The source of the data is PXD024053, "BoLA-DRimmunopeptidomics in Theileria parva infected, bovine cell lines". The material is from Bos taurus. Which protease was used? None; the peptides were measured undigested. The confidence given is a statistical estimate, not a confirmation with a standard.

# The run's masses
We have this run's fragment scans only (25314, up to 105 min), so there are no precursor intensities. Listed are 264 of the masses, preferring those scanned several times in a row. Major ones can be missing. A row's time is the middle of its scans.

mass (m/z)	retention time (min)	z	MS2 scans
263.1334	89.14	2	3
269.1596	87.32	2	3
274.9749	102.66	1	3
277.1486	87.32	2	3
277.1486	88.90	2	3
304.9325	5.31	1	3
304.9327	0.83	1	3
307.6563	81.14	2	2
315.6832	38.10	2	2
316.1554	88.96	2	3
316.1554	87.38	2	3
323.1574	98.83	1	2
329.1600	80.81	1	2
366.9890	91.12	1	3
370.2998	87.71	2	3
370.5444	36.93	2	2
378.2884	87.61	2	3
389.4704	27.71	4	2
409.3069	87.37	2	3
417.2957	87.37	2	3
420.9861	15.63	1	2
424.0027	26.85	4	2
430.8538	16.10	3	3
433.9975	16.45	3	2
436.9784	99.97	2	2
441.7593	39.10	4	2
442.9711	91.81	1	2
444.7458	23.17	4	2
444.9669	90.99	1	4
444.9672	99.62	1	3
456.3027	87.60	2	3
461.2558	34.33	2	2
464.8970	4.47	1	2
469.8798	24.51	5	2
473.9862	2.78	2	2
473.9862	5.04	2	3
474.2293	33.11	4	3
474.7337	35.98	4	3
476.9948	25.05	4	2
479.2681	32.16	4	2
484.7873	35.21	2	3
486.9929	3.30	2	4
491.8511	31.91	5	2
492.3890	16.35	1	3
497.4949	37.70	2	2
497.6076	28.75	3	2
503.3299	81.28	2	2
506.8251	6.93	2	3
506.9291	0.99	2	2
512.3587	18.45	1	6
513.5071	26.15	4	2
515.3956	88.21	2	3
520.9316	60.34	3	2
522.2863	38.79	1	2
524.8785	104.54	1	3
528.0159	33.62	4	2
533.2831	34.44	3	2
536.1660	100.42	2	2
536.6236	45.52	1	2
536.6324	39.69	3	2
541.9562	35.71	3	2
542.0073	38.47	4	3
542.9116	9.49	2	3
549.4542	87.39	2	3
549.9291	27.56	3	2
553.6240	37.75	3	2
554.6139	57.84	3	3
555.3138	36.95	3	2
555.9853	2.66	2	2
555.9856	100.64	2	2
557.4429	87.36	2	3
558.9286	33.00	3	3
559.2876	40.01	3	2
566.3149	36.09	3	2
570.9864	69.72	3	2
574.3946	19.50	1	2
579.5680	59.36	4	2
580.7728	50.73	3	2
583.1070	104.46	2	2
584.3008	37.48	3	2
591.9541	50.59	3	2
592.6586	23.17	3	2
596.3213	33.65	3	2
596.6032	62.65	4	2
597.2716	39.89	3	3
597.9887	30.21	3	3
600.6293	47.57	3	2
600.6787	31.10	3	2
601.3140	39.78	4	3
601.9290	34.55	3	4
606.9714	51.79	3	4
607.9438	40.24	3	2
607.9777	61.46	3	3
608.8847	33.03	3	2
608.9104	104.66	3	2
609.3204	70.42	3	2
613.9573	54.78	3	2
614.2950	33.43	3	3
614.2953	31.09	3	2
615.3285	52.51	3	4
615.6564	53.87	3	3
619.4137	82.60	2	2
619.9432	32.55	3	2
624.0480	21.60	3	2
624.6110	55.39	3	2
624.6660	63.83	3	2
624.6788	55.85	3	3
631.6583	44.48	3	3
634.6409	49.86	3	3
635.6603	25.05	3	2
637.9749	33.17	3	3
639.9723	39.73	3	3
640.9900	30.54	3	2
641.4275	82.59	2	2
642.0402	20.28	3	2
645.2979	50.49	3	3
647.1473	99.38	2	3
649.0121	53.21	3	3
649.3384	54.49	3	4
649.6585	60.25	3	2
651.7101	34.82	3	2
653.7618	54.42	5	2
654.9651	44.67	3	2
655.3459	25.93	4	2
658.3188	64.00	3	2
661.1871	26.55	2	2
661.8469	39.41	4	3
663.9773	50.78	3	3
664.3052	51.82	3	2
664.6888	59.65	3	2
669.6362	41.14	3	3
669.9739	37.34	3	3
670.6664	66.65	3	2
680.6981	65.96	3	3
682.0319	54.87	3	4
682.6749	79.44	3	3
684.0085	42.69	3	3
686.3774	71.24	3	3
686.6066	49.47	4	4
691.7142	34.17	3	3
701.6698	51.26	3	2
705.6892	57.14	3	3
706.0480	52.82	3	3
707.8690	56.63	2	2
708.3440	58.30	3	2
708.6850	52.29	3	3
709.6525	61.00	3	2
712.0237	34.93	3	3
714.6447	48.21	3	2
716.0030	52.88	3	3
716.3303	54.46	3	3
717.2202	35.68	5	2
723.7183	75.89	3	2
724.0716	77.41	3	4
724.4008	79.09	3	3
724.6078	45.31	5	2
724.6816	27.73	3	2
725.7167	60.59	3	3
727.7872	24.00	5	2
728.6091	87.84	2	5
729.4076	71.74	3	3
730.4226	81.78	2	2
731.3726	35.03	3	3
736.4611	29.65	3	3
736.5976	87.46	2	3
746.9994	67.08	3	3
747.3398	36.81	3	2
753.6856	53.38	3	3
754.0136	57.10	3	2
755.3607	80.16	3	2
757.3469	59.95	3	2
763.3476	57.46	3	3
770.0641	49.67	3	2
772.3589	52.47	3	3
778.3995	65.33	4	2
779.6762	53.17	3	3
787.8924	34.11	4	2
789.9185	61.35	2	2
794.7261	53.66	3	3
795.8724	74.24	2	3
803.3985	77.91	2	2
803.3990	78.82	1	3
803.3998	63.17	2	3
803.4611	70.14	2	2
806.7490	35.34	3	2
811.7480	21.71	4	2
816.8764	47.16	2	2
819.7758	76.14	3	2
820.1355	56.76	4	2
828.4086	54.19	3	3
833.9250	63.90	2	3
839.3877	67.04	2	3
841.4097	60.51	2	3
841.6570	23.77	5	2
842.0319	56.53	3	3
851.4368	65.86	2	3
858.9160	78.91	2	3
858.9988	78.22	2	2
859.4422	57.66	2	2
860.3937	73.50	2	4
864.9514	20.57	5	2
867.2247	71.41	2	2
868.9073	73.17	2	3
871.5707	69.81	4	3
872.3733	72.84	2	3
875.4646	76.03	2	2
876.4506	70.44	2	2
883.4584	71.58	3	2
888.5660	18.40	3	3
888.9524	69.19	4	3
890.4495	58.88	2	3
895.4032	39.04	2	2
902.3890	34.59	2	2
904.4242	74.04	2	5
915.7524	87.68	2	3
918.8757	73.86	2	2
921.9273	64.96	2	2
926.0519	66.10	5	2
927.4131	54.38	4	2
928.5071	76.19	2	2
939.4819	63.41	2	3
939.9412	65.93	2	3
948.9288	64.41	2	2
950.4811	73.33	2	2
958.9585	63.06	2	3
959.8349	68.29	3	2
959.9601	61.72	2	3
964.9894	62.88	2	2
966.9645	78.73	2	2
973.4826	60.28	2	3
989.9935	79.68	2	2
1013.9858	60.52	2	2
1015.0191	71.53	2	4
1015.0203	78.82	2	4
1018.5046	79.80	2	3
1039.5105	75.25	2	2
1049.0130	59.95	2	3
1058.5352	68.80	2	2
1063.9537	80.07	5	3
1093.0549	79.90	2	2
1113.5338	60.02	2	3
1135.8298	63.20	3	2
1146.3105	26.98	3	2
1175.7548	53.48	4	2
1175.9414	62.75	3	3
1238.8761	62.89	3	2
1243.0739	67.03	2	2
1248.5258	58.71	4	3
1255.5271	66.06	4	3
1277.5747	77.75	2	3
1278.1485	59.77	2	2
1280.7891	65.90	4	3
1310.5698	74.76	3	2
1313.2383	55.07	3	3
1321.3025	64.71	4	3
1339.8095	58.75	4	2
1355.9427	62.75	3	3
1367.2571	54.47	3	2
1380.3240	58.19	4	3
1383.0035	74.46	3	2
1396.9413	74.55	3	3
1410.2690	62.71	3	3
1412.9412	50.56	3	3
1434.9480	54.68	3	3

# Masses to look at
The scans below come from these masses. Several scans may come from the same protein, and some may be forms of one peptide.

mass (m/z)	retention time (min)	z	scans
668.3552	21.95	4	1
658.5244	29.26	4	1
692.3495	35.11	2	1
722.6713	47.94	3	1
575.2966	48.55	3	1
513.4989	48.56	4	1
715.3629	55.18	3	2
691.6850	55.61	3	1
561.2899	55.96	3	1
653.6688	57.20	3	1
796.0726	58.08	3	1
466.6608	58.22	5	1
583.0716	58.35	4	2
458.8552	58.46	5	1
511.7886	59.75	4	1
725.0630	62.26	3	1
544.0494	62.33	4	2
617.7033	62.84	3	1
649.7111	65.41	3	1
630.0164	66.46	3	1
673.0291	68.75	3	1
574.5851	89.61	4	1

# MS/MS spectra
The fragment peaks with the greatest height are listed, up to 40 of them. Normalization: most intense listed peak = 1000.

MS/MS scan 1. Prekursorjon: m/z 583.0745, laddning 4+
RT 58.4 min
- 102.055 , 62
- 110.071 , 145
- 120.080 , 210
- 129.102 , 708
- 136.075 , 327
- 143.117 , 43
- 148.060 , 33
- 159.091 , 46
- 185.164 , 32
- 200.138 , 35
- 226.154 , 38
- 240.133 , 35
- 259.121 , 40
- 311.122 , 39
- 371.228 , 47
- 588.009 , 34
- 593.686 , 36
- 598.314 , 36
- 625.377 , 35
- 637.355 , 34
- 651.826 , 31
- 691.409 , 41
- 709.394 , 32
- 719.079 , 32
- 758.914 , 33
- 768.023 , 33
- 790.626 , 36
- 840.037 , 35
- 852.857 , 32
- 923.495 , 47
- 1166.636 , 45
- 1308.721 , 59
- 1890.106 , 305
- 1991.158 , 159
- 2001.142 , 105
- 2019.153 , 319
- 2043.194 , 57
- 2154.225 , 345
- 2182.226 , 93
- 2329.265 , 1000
Peptide: RRHPEYAVSVLLRLAKEYE
Conf.: 90%
Source protein: Albumin (ALB, P02769)
Peak identities: 102.055 [imm E], 110.071 [imm H], 136.075 [imm Y], 148.060 [y1], 311.122 [y2], 588.009 [b15 3+], 598.314 [b10 2+], 1308.721 [b11], 1890.106 [b16], 1991.158 [a17], 2001.142 [b17-H2O], 2019.153 [b17], 2154.225 [a18], 2182.226 [b18], 2329.265 [precursor]

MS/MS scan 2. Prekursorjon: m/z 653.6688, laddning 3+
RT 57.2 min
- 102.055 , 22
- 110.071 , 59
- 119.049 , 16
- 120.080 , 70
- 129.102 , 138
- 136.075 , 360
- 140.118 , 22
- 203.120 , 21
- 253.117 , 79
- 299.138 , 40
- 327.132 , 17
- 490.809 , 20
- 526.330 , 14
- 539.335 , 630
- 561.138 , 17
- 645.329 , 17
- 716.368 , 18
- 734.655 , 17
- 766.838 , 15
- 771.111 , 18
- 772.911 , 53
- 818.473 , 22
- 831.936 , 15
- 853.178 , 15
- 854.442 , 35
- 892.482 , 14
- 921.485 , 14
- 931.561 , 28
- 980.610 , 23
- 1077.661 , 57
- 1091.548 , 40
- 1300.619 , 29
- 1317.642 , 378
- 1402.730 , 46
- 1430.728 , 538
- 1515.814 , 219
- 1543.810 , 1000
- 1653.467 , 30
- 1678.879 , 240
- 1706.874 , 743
Peptide: RRHPYFYAPELLYYA
Conf.: 90%
Source protein: Albumin (ALB, P02769)
Peak identities: 102.055 [imm E], 110.071 [imm H], 120.080 [imm F], 136.075 [imm Y], 253.117 [y2], 299.138 [internal YY-CO], 327.132 [internal YY], 1091.548 [b8], 1300.619 [b10-NH3], 1317.642 [b10], 1402.730 [a11], 1430.728 [b11], 1515.814 [a12], 1543.810 [b12], 1678.879 [a13], 1706.874 [b13]

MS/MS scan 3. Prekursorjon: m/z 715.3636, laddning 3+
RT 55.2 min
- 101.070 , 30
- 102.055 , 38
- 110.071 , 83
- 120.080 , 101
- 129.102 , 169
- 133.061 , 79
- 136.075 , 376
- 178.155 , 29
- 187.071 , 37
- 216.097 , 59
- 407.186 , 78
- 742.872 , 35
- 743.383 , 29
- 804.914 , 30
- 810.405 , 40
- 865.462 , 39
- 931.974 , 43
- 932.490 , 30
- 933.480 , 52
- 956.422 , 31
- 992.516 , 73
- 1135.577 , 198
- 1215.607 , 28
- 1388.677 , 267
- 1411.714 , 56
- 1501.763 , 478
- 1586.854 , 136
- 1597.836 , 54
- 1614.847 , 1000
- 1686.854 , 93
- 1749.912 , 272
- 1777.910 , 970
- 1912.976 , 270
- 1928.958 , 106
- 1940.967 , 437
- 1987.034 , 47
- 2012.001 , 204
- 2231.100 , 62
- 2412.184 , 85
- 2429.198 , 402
Peptide: ARRHPYFYAPELLYYAN
Conf.: 90%
Source protein: Albumin (ALB, P02769)
Peak identities: 102.055 [imm E], 110.071 [imm H], 120.080 [imm F], 133.061 [y1], 136.075 [imm Y], 187.071 [y2-NH3], 742.872 [b12-NH3 2+], 1388.677 [b11], 1501.763 [b12], 1586.854 [a13], 1597.836 [b13-NH3], 1614.847 [b13], 1749.912 [a14], 1777.910 [b14], 1912.976 [a15], 1940.967 [b15], 2012.001 [b16]

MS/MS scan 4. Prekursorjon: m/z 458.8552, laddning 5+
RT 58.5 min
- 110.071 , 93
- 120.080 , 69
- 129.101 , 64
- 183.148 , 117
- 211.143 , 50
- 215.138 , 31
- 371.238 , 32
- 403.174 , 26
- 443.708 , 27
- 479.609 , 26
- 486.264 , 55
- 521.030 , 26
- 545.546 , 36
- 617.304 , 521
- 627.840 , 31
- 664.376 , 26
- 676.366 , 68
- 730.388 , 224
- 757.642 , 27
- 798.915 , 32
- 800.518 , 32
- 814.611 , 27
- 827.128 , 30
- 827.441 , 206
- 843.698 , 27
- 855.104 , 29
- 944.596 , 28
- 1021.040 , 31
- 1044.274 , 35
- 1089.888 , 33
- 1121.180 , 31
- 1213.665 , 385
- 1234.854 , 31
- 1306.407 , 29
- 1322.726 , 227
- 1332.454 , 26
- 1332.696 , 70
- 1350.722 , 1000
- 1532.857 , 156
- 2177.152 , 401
Peptide: LPDRVLTFIRDHPLMDRPV
Conf.: 99%
Source protein: Semaphorin-4F (SEMA4F, E1BF41)
Peak identities: 110.071 [imm H], 120.080 [imm F], 183.148 [a2], 211.143 [b2], 215.138 [y2], 371.238 [y3], 403.174 [internal MDR], 486.264 [y4], 617.304 [y5], 730.388 [y6], 798.915 [y13 2+], 827.441 [y7], 2177.152 [y18]

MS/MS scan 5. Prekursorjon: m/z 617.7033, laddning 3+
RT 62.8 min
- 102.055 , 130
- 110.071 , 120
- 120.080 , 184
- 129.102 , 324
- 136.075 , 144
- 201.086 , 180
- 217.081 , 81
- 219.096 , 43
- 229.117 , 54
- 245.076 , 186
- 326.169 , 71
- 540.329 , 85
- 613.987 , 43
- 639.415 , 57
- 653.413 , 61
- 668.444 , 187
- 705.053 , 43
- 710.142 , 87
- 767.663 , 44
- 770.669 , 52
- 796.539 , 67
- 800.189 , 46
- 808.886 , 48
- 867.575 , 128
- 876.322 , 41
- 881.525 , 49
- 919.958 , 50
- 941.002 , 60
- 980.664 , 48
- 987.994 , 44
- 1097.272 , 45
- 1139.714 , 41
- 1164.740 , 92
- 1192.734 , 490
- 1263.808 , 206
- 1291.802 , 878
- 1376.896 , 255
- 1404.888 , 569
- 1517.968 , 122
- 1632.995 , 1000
Peptide: IARTILKAPDIVLLDEA
Conf.: 99%
Source protein: ATP-binding cassette sub-family B member 6 (ABCB6, A5D7P7)
Peak identities: 102.055 [imm E], 201.086 [y2-H2O], 217.081 [internal DE-CO], 219.096 [y2], 229.117 [internal DI], 245.076 [internal DE], 326.169 [internal PDI], 540.329 [b10 2+], 668.444 [b6], 796.539 [b7], 867.575 [b8], 881.525 [b16 2+], 1164.740 [a11], 1192.734 [b11], 1263.808 [a12], 1291.802 [b12], 1376.896 [a13], 1404.888 [b13], 1517.968 [b14], 1632.995 [b15]

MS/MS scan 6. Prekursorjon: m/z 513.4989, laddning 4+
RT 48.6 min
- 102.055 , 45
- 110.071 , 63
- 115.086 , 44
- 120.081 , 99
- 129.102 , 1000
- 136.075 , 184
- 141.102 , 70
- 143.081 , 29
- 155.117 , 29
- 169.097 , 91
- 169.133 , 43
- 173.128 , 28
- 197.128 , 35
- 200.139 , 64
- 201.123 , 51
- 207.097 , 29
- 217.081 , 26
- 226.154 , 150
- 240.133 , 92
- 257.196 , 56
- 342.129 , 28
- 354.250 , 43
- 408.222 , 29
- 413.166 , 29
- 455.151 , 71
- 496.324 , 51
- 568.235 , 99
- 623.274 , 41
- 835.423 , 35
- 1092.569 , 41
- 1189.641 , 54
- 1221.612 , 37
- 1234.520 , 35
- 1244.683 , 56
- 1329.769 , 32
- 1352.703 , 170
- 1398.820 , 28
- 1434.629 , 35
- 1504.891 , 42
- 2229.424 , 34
Peptide: SDHDLMYTRDLSVKEEL
Conf.: 90%
Source protein: DNA excision repair protein ERCC-6-like (ERCC6L, A6QQR4)
Peak identities: 102.055 [imm E], 110.071 [imm H], 136.075 [imm Y], 455.151 [b4], 568.235 [b5], 1189.641 [y10], 1234.520 [b10], 1352.703 [y11], 1434.629 [b12]

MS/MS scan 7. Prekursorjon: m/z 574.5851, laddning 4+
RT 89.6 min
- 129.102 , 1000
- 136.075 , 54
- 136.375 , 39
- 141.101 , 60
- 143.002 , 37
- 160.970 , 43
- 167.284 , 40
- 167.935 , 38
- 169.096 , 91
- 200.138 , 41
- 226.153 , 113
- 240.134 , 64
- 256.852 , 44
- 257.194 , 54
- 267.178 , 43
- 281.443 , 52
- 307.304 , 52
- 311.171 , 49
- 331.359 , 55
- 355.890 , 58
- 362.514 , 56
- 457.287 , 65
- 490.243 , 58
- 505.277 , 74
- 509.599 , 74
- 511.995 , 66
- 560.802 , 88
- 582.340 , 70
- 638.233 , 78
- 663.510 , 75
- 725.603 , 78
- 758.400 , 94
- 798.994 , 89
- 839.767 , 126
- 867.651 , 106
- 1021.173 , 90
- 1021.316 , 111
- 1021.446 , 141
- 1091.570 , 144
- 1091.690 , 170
Peptide: unassigned

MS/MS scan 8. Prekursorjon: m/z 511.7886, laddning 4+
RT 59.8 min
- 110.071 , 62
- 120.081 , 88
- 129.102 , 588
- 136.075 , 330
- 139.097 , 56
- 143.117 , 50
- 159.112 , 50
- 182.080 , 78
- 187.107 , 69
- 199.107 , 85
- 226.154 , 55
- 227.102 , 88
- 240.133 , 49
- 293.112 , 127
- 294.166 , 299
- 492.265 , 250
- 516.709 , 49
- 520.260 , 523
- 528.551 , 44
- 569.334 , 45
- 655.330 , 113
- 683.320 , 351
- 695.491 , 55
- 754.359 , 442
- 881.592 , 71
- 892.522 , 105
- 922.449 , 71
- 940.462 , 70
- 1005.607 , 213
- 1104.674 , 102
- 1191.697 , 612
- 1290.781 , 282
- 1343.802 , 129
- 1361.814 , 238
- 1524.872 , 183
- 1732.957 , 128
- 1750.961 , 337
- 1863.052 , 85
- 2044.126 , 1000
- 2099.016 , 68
Peptide: RHPEYAVSVLLRLAKEY
Conf.: 99%
Source protein: Albumin (ALB, P02769)
Peak identities: 110.071 [imm H], 136.075 [imm Y], 182.080 [y1], 187.107 [b3-H2O 2+], 199.107 [internal PE-CO], 227.102 [internal PE], 293.112 [y2-H2O], 294.166 [b2], 492.265 [a4], 520.260 [b4], 655.330 [a5], 683.320 [b5], 754.359 [b6], 892.522 [y7], 922.449 [b8-H2O], 940.462 [b8], 1005.607 [y8], 1104.674 [y9], 1191.697 [y10], 1290.781 [y11], 1343.802 [y12-H2O], 1361.814 [y12], 1524.872 [y13], 1732.957 [y15-H2O], 1750.961 [y15], 1863.052 [b16], 2044.126 [precursor]

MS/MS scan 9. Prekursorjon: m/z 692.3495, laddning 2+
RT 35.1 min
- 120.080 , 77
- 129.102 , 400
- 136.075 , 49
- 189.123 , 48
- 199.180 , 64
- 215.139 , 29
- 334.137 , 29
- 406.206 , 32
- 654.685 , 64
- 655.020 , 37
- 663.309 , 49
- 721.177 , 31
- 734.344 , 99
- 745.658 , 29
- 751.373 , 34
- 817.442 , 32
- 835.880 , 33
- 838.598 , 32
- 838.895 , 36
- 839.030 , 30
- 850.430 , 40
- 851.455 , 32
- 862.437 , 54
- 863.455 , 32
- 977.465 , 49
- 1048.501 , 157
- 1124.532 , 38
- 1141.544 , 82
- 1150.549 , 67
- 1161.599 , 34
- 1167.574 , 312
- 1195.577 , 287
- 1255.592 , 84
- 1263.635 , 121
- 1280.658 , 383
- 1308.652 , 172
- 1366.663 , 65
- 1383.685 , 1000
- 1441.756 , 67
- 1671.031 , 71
Peptide: KNYQEAKDAFLG
Conf.: 99%
Source protein: Albumin (ALB, P02769)
Peak identities: 120.080 [imm F], 136.075 [imm Y], 189.123 [y2], 334.137 [internal DAF], 406.206 [b3], 663.309 [b5], 734.344 [b6], 850.430 [y8], 862.437 [b7], 977.465 [b8], 1048.501 [b9], 1124.532 [y10-NH3], 1141.544 [y10], 1167.574 [a10], 1195.577 [b10], 1255.592 [y11], 1280.658 [a11], 1308.652 [b11], 1383.685 [precursor]

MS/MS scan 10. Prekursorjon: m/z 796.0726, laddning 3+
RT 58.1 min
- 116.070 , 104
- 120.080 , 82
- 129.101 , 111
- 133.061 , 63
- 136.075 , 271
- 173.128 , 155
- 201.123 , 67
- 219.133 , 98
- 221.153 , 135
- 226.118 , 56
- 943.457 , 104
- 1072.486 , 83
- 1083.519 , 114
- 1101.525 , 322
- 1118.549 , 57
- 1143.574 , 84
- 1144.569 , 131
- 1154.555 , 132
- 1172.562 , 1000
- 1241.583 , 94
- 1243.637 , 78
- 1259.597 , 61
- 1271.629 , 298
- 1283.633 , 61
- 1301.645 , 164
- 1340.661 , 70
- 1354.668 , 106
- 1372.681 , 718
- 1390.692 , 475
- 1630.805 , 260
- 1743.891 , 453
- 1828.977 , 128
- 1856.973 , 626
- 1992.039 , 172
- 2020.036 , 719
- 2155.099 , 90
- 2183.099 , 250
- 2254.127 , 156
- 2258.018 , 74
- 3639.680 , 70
Against scan 3, the neutral mass is about 242.13 Da heavier. Recurring here: scan 3's y1. Shifted by that mass: scan 3's b11 to 1630.805 (b13 here), b12 to 1743.891 (b14 here), b13 to 1856.973 (b15 here), b14 to 2020.036 (b16 here), b15 to 2183.099 (b17 here).
Peptide: EIARRHPYFYAPELLYYAN
Conf.: 90%
Source protein: Albumin (ALB, P02769)
Peak identities: 120.080 [imm F], 133.061 [y1], 136.075 [imm Y], 1630.805 [b13], 1743.891 [b14], 1828.977 [a15], 1856.973 [b15], 1992.039 [a16], 2020.036 [b16], 2155.099 [a17], 2183.099 [b17], 2254.127 [b18]

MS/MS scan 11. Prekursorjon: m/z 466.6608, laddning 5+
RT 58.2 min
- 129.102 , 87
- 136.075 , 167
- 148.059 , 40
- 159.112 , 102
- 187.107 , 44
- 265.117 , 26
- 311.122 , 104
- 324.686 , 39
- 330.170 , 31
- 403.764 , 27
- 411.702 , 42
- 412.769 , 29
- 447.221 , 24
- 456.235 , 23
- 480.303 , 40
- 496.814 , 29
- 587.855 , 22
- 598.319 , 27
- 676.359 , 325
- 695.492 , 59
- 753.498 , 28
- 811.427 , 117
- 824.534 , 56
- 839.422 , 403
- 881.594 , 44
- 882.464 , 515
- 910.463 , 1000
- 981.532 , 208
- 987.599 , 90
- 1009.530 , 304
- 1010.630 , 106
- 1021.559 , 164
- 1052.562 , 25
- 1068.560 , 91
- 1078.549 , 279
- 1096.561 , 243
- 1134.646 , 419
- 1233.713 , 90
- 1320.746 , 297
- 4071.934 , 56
Same neutral mass as scan 1, in a different charge state and at about the same time. Shared peaks include that scan's b10 2+, y1 and y2.
Peptide: RRHPEYAVSVLLRLAKEYE
Conf.: 99%
Source protein: Albumin (ALB, P02769)
Peak identities: 136.075 [imm Y], 148.059 [y1], 159.112 [internal VS-CO], 187.107 [internal VS], 311.122 [y2], 330.170 [b5-NH3 2+], 411.702 [b6-NH3 2+], 447.221 [b7-NH3 2+], 598.319 [b10 2+], 676.359 [b5], 811.427 [a6], 839.422 [b6], 882.464 [a7], 910.463 [b7], 981.532 [a8], 1009.530 [b8], 1021.559 [y8], 1068.560 [a9], 1078.549 [b9-H2O], 1096.561 [b9], 1134.646 [y9], 1233.713 [y10], 1320.746 [y11]

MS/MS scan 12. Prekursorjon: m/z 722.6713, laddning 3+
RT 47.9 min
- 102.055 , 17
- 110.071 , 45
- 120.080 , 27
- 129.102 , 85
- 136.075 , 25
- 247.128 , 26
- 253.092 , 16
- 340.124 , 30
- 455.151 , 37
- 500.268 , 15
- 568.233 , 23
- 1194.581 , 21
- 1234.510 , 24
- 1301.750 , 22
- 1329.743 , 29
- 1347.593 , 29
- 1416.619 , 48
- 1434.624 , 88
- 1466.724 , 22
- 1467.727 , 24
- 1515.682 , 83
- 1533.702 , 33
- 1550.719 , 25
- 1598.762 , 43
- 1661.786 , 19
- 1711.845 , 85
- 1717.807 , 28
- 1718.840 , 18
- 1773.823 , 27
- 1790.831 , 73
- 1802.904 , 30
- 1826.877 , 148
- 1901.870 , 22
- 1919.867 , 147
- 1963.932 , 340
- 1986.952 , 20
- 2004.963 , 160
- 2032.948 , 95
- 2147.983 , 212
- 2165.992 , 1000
Relative to scan 6, the neutral mass is about 115.03 Da heavier. The peaks in common include scan 6's b4, b5, b10 and b12. Shifted by that mass: scan 6's y11 to 1467.727 (y12 here).
Peptide: SDHDLMYTRDLSVKEELD
Conf.: 99%
Source protein: DNA excision repair protein ERCC-6-like (ERCC6L, A6QQR4)
Peak identities: 102.055 [imm E], 110.071 [imm H], 136.075 [imm Y], 247.128 [y2], 253.092 [internal DH], 340.124 [b3], 455.151 [b4], 500.268 [internal KEEL], 568.233 [b5], 1234.510 [b10], 1347.593 [b11], 1416.619 [b12-H2O], 1434.624 [b12], 1467.727 [y12], 1515.682 [b13-H2O], 1533.702 [b13], 1598.762 [y13], 1661.786 [b14], 1711.845 [y14], 1790.831 [b15], 1826.877 [y15], 1901.870 [b16-H2O], 1919.867 [b16], 1963.932 [y16], 2004.963 [a17], 2032.948 [b17], 2165.992 [precursor]

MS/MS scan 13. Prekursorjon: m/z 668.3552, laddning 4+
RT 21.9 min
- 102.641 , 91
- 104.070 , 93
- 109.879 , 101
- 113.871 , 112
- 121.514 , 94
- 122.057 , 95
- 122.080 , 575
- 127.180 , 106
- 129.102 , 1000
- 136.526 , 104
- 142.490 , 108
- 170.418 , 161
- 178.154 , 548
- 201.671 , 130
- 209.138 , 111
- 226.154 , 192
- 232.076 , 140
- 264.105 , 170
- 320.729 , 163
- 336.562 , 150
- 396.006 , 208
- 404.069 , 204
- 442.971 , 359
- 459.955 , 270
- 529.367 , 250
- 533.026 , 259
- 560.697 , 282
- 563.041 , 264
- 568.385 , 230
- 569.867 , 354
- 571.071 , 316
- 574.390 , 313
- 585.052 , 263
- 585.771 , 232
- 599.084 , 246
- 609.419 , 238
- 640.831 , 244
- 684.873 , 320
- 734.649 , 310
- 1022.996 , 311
Peptide: none found

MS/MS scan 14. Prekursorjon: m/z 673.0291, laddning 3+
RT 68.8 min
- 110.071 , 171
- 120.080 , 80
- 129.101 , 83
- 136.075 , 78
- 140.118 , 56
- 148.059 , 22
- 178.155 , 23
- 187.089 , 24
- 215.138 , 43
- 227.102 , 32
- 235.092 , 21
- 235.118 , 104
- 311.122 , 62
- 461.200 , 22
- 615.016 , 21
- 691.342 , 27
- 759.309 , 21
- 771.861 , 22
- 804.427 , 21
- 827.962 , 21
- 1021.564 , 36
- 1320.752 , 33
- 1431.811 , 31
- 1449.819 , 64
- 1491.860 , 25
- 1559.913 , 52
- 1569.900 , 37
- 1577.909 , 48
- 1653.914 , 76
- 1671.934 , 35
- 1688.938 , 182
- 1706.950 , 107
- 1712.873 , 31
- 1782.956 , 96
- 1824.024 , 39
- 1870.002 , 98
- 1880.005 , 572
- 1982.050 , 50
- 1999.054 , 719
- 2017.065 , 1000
Relative to scan 11, this peptide measures about 312.20 Da lighter. The peaks in common include scan 11's y1, y2, y8 and y11.
Peptide: HPEYAVSVLLRLAKEYE
Conf.: 99%
Source protein: Albumin (ALB, P02769)
Peak identities: 110.071 [imm H], 136.075 [imm Y], 148.059 [y1], 227.102 [internal PE], 235.118 [b2], 311.122 [y2], 461.200 [internal PEYA], 1021.564 [y8], 1320.752 [y11], 1431.811 [b13-H2O], 1449.819 [b13], 1559.913 [b14-H2O], 1577.909 [b14], 1653.914 [y14], 1688.938 [b15-H2O], 1706.950 [b15], 1782.956 [y15], 1870.002 [b16], 1880.005 [y16], 2017.065 [precursor]

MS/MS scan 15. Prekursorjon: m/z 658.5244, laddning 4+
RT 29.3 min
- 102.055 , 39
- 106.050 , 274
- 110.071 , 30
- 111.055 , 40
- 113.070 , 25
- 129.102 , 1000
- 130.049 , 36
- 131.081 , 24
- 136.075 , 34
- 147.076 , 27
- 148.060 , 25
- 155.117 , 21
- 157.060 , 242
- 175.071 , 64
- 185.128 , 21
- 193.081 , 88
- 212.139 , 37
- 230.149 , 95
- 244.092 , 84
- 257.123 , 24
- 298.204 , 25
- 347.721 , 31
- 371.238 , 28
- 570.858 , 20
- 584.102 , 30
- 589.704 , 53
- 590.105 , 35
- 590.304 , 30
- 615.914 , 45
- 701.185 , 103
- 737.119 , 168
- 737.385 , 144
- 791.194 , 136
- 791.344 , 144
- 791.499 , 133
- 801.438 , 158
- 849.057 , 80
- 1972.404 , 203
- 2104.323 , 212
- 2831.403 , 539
Peptide: unidentified

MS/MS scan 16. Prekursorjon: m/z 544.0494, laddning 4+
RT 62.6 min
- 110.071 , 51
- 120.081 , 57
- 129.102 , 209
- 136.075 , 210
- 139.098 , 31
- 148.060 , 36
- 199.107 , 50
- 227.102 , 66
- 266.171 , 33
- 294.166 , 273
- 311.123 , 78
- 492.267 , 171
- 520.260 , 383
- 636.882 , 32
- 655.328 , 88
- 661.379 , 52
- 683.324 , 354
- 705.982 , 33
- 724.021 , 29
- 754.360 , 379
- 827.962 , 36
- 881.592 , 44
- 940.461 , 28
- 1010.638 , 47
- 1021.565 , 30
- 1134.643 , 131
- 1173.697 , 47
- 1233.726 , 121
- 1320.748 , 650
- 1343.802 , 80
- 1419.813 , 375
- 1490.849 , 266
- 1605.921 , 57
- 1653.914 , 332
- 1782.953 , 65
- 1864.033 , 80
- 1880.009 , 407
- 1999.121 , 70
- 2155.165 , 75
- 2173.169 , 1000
Compared with scan 8, the neutral mass is about 129.04 Da heavier. The peaks in common include scan 8's b2, b4, b5, b6 and b8. Shifted by that mass: that scan's y1 to 311.123 (y2 here), y7 to 1021.565 (y8 here), y8 to 1134.643 (y9 here), y9 to 1233.726 (y10 here), y10 to 1320.748 (y11 here).
Peptide: RHPEYAVSVLLRLAKEYE
Conf.: 99%
Source protein: Albumin (ALB, P02769)
Peak identities: 110.071 [imm H], 136.075 [imm Y], 148.060 [y1], 199.107 [internal PE-CO], 227.102 [internal PE], 266.171 [a2], 294.166 [b2], 311.123 [y2], 492.267 [a4], 520.260 [b4], 655.328 [a5], 683.324 [b5], 754.360 [b6], 940.461 [b8], 1021.565 [y8], 1134.643 [y9], 1233.726 [y10], 1320.748 [y11], 1419.813 [y12], 1490.849 [y13], 1605.921 [b14], 1653.914 [y14], 1782.953 [y15], 1880.009 [y16], 2173.169 [precursor]

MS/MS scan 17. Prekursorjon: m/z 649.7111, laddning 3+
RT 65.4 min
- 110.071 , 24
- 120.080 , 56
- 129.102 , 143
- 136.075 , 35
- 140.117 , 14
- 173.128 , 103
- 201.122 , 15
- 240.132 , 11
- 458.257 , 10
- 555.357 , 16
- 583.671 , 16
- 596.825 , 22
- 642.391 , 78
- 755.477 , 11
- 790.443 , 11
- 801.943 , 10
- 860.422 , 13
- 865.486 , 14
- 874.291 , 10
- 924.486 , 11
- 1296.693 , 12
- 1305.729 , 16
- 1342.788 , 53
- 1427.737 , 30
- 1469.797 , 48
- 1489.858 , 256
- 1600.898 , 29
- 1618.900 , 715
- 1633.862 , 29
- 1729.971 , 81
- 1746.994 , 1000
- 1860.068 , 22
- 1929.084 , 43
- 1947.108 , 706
Peptide: SIKEFFRGLNISAVRLP
Conf.: 99%
Source protein: Eukaryotic translation initiation factor 4B (EIF4B, F1MYS7)
Peak identities: 120.080 [imm F], 173.128 [a2], 201.122 [b2], 458.257 [b4], 555.357 [y5], 596.825 [b10 2+], 642.391 [y6], 755.477 [y7], 865.486 [y15-NH3 2+], 1305.729 [b11], 1342.788 [y12], 1489.858 [y13], 1600.898 [y14-H2O], 1618.900 [y14], 1729.971 [y15-NH3], 1746.994 [y15], 1860.068 [y16], 1947.108 [precursor]

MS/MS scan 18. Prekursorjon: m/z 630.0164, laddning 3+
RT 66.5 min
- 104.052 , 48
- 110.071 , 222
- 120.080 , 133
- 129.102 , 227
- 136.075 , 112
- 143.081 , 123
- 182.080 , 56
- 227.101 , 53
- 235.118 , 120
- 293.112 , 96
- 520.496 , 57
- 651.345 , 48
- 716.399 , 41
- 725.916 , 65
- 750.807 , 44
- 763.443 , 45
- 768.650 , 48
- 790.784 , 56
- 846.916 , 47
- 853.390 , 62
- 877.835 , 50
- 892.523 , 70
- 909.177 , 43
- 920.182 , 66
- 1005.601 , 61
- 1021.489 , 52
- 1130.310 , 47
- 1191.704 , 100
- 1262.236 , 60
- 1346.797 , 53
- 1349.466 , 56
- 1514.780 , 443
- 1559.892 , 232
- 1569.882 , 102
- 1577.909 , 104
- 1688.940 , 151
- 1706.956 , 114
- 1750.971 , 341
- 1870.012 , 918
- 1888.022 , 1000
Against scan 14, the neutral mass is about 129.04 Da lighter. Shared peaks include that scan's b2, b14 and b15. Shifted by that mass: scan 14's y2 to 182.080 (y1 here), y8 to 892.523 (y7 here), y11 to 1191.704 (y10 here), y16 to 1750.971 (y15 here).
Peptide: HPEYAVSVLLRLAKEY
Conf.: 90%
Source protein: Albumin (ALB, P02769)
Peak identities: 110.071 [imm H], 136.075 [imm Y], 182.080 [y1], 235.118 [b2], 293.112 [y2-H2O], 716.399 [b13-H2O 2+], 892.523 [y7], 1005.601 [y8], 1191.704 [y10], 1559.892 [b14-H2O], 1577.909 [b14], 1688.940 [b15-H2O], 1706.956 [b15], 1750.971 [y15], 1888.022 [precursor]

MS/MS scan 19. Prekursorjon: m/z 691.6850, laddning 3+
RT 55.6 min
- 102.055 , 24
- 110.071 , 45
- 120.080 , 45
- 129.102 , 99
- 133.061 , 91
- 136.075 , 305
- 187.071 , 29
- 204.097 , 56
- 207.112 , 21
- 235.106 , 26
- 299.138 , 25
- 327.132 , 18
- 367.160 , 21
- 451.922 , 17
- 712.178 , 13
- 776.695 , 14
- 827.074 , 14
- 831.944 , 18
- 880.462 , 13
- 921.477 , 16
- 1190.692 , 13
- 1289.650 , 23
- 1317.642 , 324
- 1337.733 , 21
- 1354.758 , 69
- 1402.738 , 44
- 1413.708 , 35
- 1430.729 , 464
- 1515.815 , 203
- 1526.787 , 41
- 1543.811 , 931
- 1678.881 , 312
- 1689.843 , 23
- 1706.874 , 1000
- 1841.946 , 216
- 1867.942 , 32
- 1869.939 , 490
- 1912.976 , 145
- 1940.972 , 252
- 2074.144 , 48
Against scan 3, this peptide measures about 71.04 Da lighter. Shared peaks include that scan's y1. Moved by the same mass: scan 3's b11 to 1317.642 (b10 here), b12 to 1430.729 (b11 here), b13 to 1543.811 (b12 here), b14 to 1706.874 (b13 here), b15 to 1869.939 (b14 here).
Peptide: RRHPYFYAPELLYYAN
Conf.: 90%
Source protein: Albumin (ALB, P02769)
Peak identities: 102.055 [imm E], 110.071 [imm H], 120.080 [imm F], 133.061 [y1], 136.075 [imm Y], 187.071 [y2-NH3], 204.097 [y2], 207.112 [internal YA-CO], 235.106 [internal YA], 299.138 [internal YY-CO], 327.132 [internal YY], 367.160 [y3], 1289.650 [a10], 1317.642 [b10], 1402.738 [a11], 1413.708 [b11-NH3], 1430.729 [b11], 1515.815 [a12], 1526.787 [b12-NH3], 1543.811 [b12], 1678.881 [a13], 1689.843 [b13-NH3], 1706.874 [b13], 1841.946 [a14], 1869.939 [b14], 1912.976 [a15], 1940.972 [b15]

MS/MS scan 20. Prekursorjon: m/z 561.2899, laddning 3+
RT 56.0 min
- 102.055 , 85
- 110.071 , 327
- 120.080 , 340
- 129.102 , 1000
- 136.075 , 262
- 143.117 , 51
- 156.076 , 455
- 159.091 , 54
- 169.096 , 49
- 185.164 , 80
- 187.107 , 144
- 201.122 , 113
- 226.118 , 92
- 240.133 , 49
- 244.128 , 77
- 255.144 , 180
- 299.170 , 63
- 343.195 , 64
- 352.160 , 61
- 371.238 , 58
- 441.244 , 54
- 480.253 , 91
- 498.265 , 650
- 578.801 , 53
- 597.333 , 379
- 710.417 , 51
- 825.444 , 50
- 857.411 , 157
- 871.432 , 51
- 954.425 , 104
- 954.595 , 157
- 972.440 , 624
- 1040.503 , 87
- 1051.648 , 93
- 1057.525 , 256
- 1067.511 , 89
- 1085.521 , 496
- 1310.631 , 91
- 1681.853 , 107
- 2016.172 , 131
Peptide: DVHKFTEDLVGSVVH
Conf.: 99%
Source protein: MTOR associated protein, eak-7 homolog (MEAK7, F1MTK2)
Peak identities: 102.055 [imm E], 110.071 [imm H], 120.080 [imm F], 156.076 [y1], 187.107 [a2], 226.118 [internal VGS-H2O], 244.128 [internal VGS], 255.144 [y2], 299.170 [y6 2+], 343.195 [internal VGSV], 352.160 [b3], 441.244 [y4], 480.253 [b4], 498.265 [y5], 597.333 [y6], 710.417 [y7], 825.444 [y8], 857.411 [b7], 954.425 [b8-H2O], 972.440 [b8], 1057.525 [a9], 1067.511 [b9-H2O], 1085.521 [b9], 1310.631 [b12-H2O], 1681.853 [precursor]

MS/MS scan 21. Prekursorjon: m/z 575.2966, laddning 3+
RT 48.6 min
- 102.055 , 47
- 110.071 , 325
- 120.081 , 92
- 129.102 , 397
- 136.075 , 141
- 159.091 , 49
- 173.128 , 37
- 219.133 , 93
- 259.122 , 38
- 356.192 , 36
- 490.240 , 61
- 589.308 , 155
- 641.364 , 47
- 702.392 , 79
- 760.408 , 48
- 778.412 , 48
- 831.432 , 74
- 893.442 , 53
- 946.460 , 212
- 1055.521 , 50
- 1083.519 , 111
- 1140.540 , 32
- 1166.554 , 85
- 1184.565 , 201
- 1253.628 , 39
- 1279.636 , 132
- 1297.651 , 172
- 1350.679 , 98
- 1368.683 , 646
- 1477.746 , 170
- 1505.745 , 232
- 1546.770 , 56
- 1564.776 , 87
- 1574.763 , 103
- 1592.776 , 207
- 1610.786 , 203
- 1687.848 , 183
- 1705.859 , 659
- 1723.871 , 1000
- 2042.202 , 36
Peptide: RDFAVLEDHTLAHSL
Conf.: 99%
Source protein: Coiled-coil domain containing 50 (CCDC50, A0A3Q1MBX8)
Peak identities: 102.055 [imm E], 110.071 [imm H], 120.081 [imm F], 219.133 [y2], 356.192 [y3], 490.240 [b4], 589.308 [b5], 641.364 [y6], 702.392 [b6], 760.408 [y7-H2O], 778.412 [y7], 831.432 [b7], 893.442 [y8], 946.460 [b8], 1055.521 [a9], 1083.519 [b9], 1166.554 [b10-H2O], 1184.565 [b10], 1279.636 [b11-H2O], 1297.651 [b11], 1350.679 [b12-H2O], 1368.683 [b12], 1477.746 [a13], 1505.745 [b13], 1564.776 [a14], 1574.763 [b14-H2O], 1592.776 [b14], 1723.871 [precursor]

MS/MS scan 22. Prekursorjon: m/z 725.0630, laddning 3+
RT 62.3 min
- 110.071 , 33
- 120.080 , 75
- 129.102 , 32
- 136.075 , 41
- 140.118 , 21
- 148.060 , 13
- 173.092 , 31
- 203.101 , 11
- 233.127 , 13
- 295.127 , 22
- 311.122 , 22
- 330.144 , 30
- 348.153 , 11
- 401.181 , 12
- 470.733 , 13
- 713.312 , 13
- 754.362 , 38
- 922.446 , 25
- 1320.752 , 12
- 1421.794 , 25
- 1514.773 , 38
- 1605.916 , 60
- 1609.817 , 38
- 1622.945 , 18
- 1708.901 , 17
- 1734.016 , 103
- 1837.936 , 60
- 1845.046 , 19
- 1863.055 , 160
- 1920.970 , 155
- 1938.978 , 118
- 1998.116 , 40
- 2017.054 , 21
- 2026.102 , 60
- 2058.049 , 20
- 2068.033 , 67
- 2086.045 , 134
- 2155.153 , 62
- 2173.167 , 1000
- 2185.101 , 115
The same neutral mass as scan 16, in a different charge state and at about the same time. The peaks in common include that scan's b6, b14, y1, y2 and y11.
Peptide: RHPEYAVSVLLRLAKEYE
Conf.: 99%
Source protein: Albumin (ALB, P02769)
Peak identities: 110.071 [imm H], 136.075 [imm Y], 148.060 [y1], 311.122 [y2], 470.733 [b8 2+], 754.362 [b6], 922.446 [b8-H2O], 1320.752 [y11], 1421.794 [b12], 1605.916 [b14], 1734.016 [b15], 1845.046 [b16-H2O], 1863.055 [b16], 1998.116 [a17], 2017.054 [y17], 2026.102 [b17], 2173.167 [precursor]

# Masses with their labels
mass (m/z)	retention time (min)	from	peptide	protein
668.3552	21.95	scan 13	unknown	-
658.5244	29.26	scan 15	unknown	-
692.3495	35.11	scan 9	KNYQEAKDAFLG	ALB
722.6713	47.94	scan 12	SDHDLMYTRDLSVKEELD	ERCC6L
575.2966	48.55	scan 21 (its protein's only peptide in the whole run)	RDFAVLEDHTLAHSL	CCDC50 (rests on one peptide)
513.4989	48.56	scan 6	SDHDLMYTRDLSVKEEL	ERCC6L
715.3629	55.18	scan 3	ARRHPYFYAPELLYYAN	ALB
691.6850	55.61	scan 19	RRHPYFYAPELLYYAN	ALB
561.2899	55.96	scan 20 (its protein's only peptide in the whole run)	DVHKFTEDLVGSVVH	MEAK7 (rests on one peptide)
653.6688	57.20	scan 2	RRHPYFYAPELLYYA	ALB
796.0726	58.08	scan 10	EIARRHPYFYAPELLYYAN	ALB
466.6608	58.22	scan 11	RRHPEYAVSVLLRLAKEYE	ALB
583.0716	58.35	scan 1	RRHPEYAVSVLLRLAKEYE	ALB
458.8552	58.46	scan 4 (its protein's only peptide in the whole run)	LPDRVLTFIRDHPLMDRPV	SEMA4F (rests on one peptide)
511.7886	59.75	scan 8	RHPEYAVSVLLRLAKEY	ALB
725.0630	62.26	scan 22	RHPEYAVSVLLRLAKEYE	ALB
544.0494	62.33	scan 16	RHPEYAVSVLLRLAKEYE	ALB
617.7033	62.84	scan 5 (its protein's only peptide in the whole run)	IARTILKAPDIVLLDEA	ABCB6 (rests on one peptide)
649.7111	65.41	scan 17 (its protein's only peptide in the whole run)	SIKEFFRGLNISAVRLP	EIF4B (rests on one peptide)
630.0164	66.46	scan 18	HPEYAVSVLLRLAKEY	ALB
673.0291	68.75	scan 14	HPEYAVSVLLRLAKEYE	ALB
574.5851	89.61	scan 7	unknown	-

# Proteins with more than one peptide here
- Scans 1, 2, 3, 8, 9, 10, 11, 14, 16, 18, 19 and 22: 10 peptides of Albumin (ALB, P02769). These scans cover residues 164-182, 340-351 and 359-377 of its 607 residues.
- Scans 6 and 12: 2 peptides of DNA excision repair protein ERCC-6-like (ERCC6L, A6QQR4). These scans cover residues 674-691 of its 1242 residues.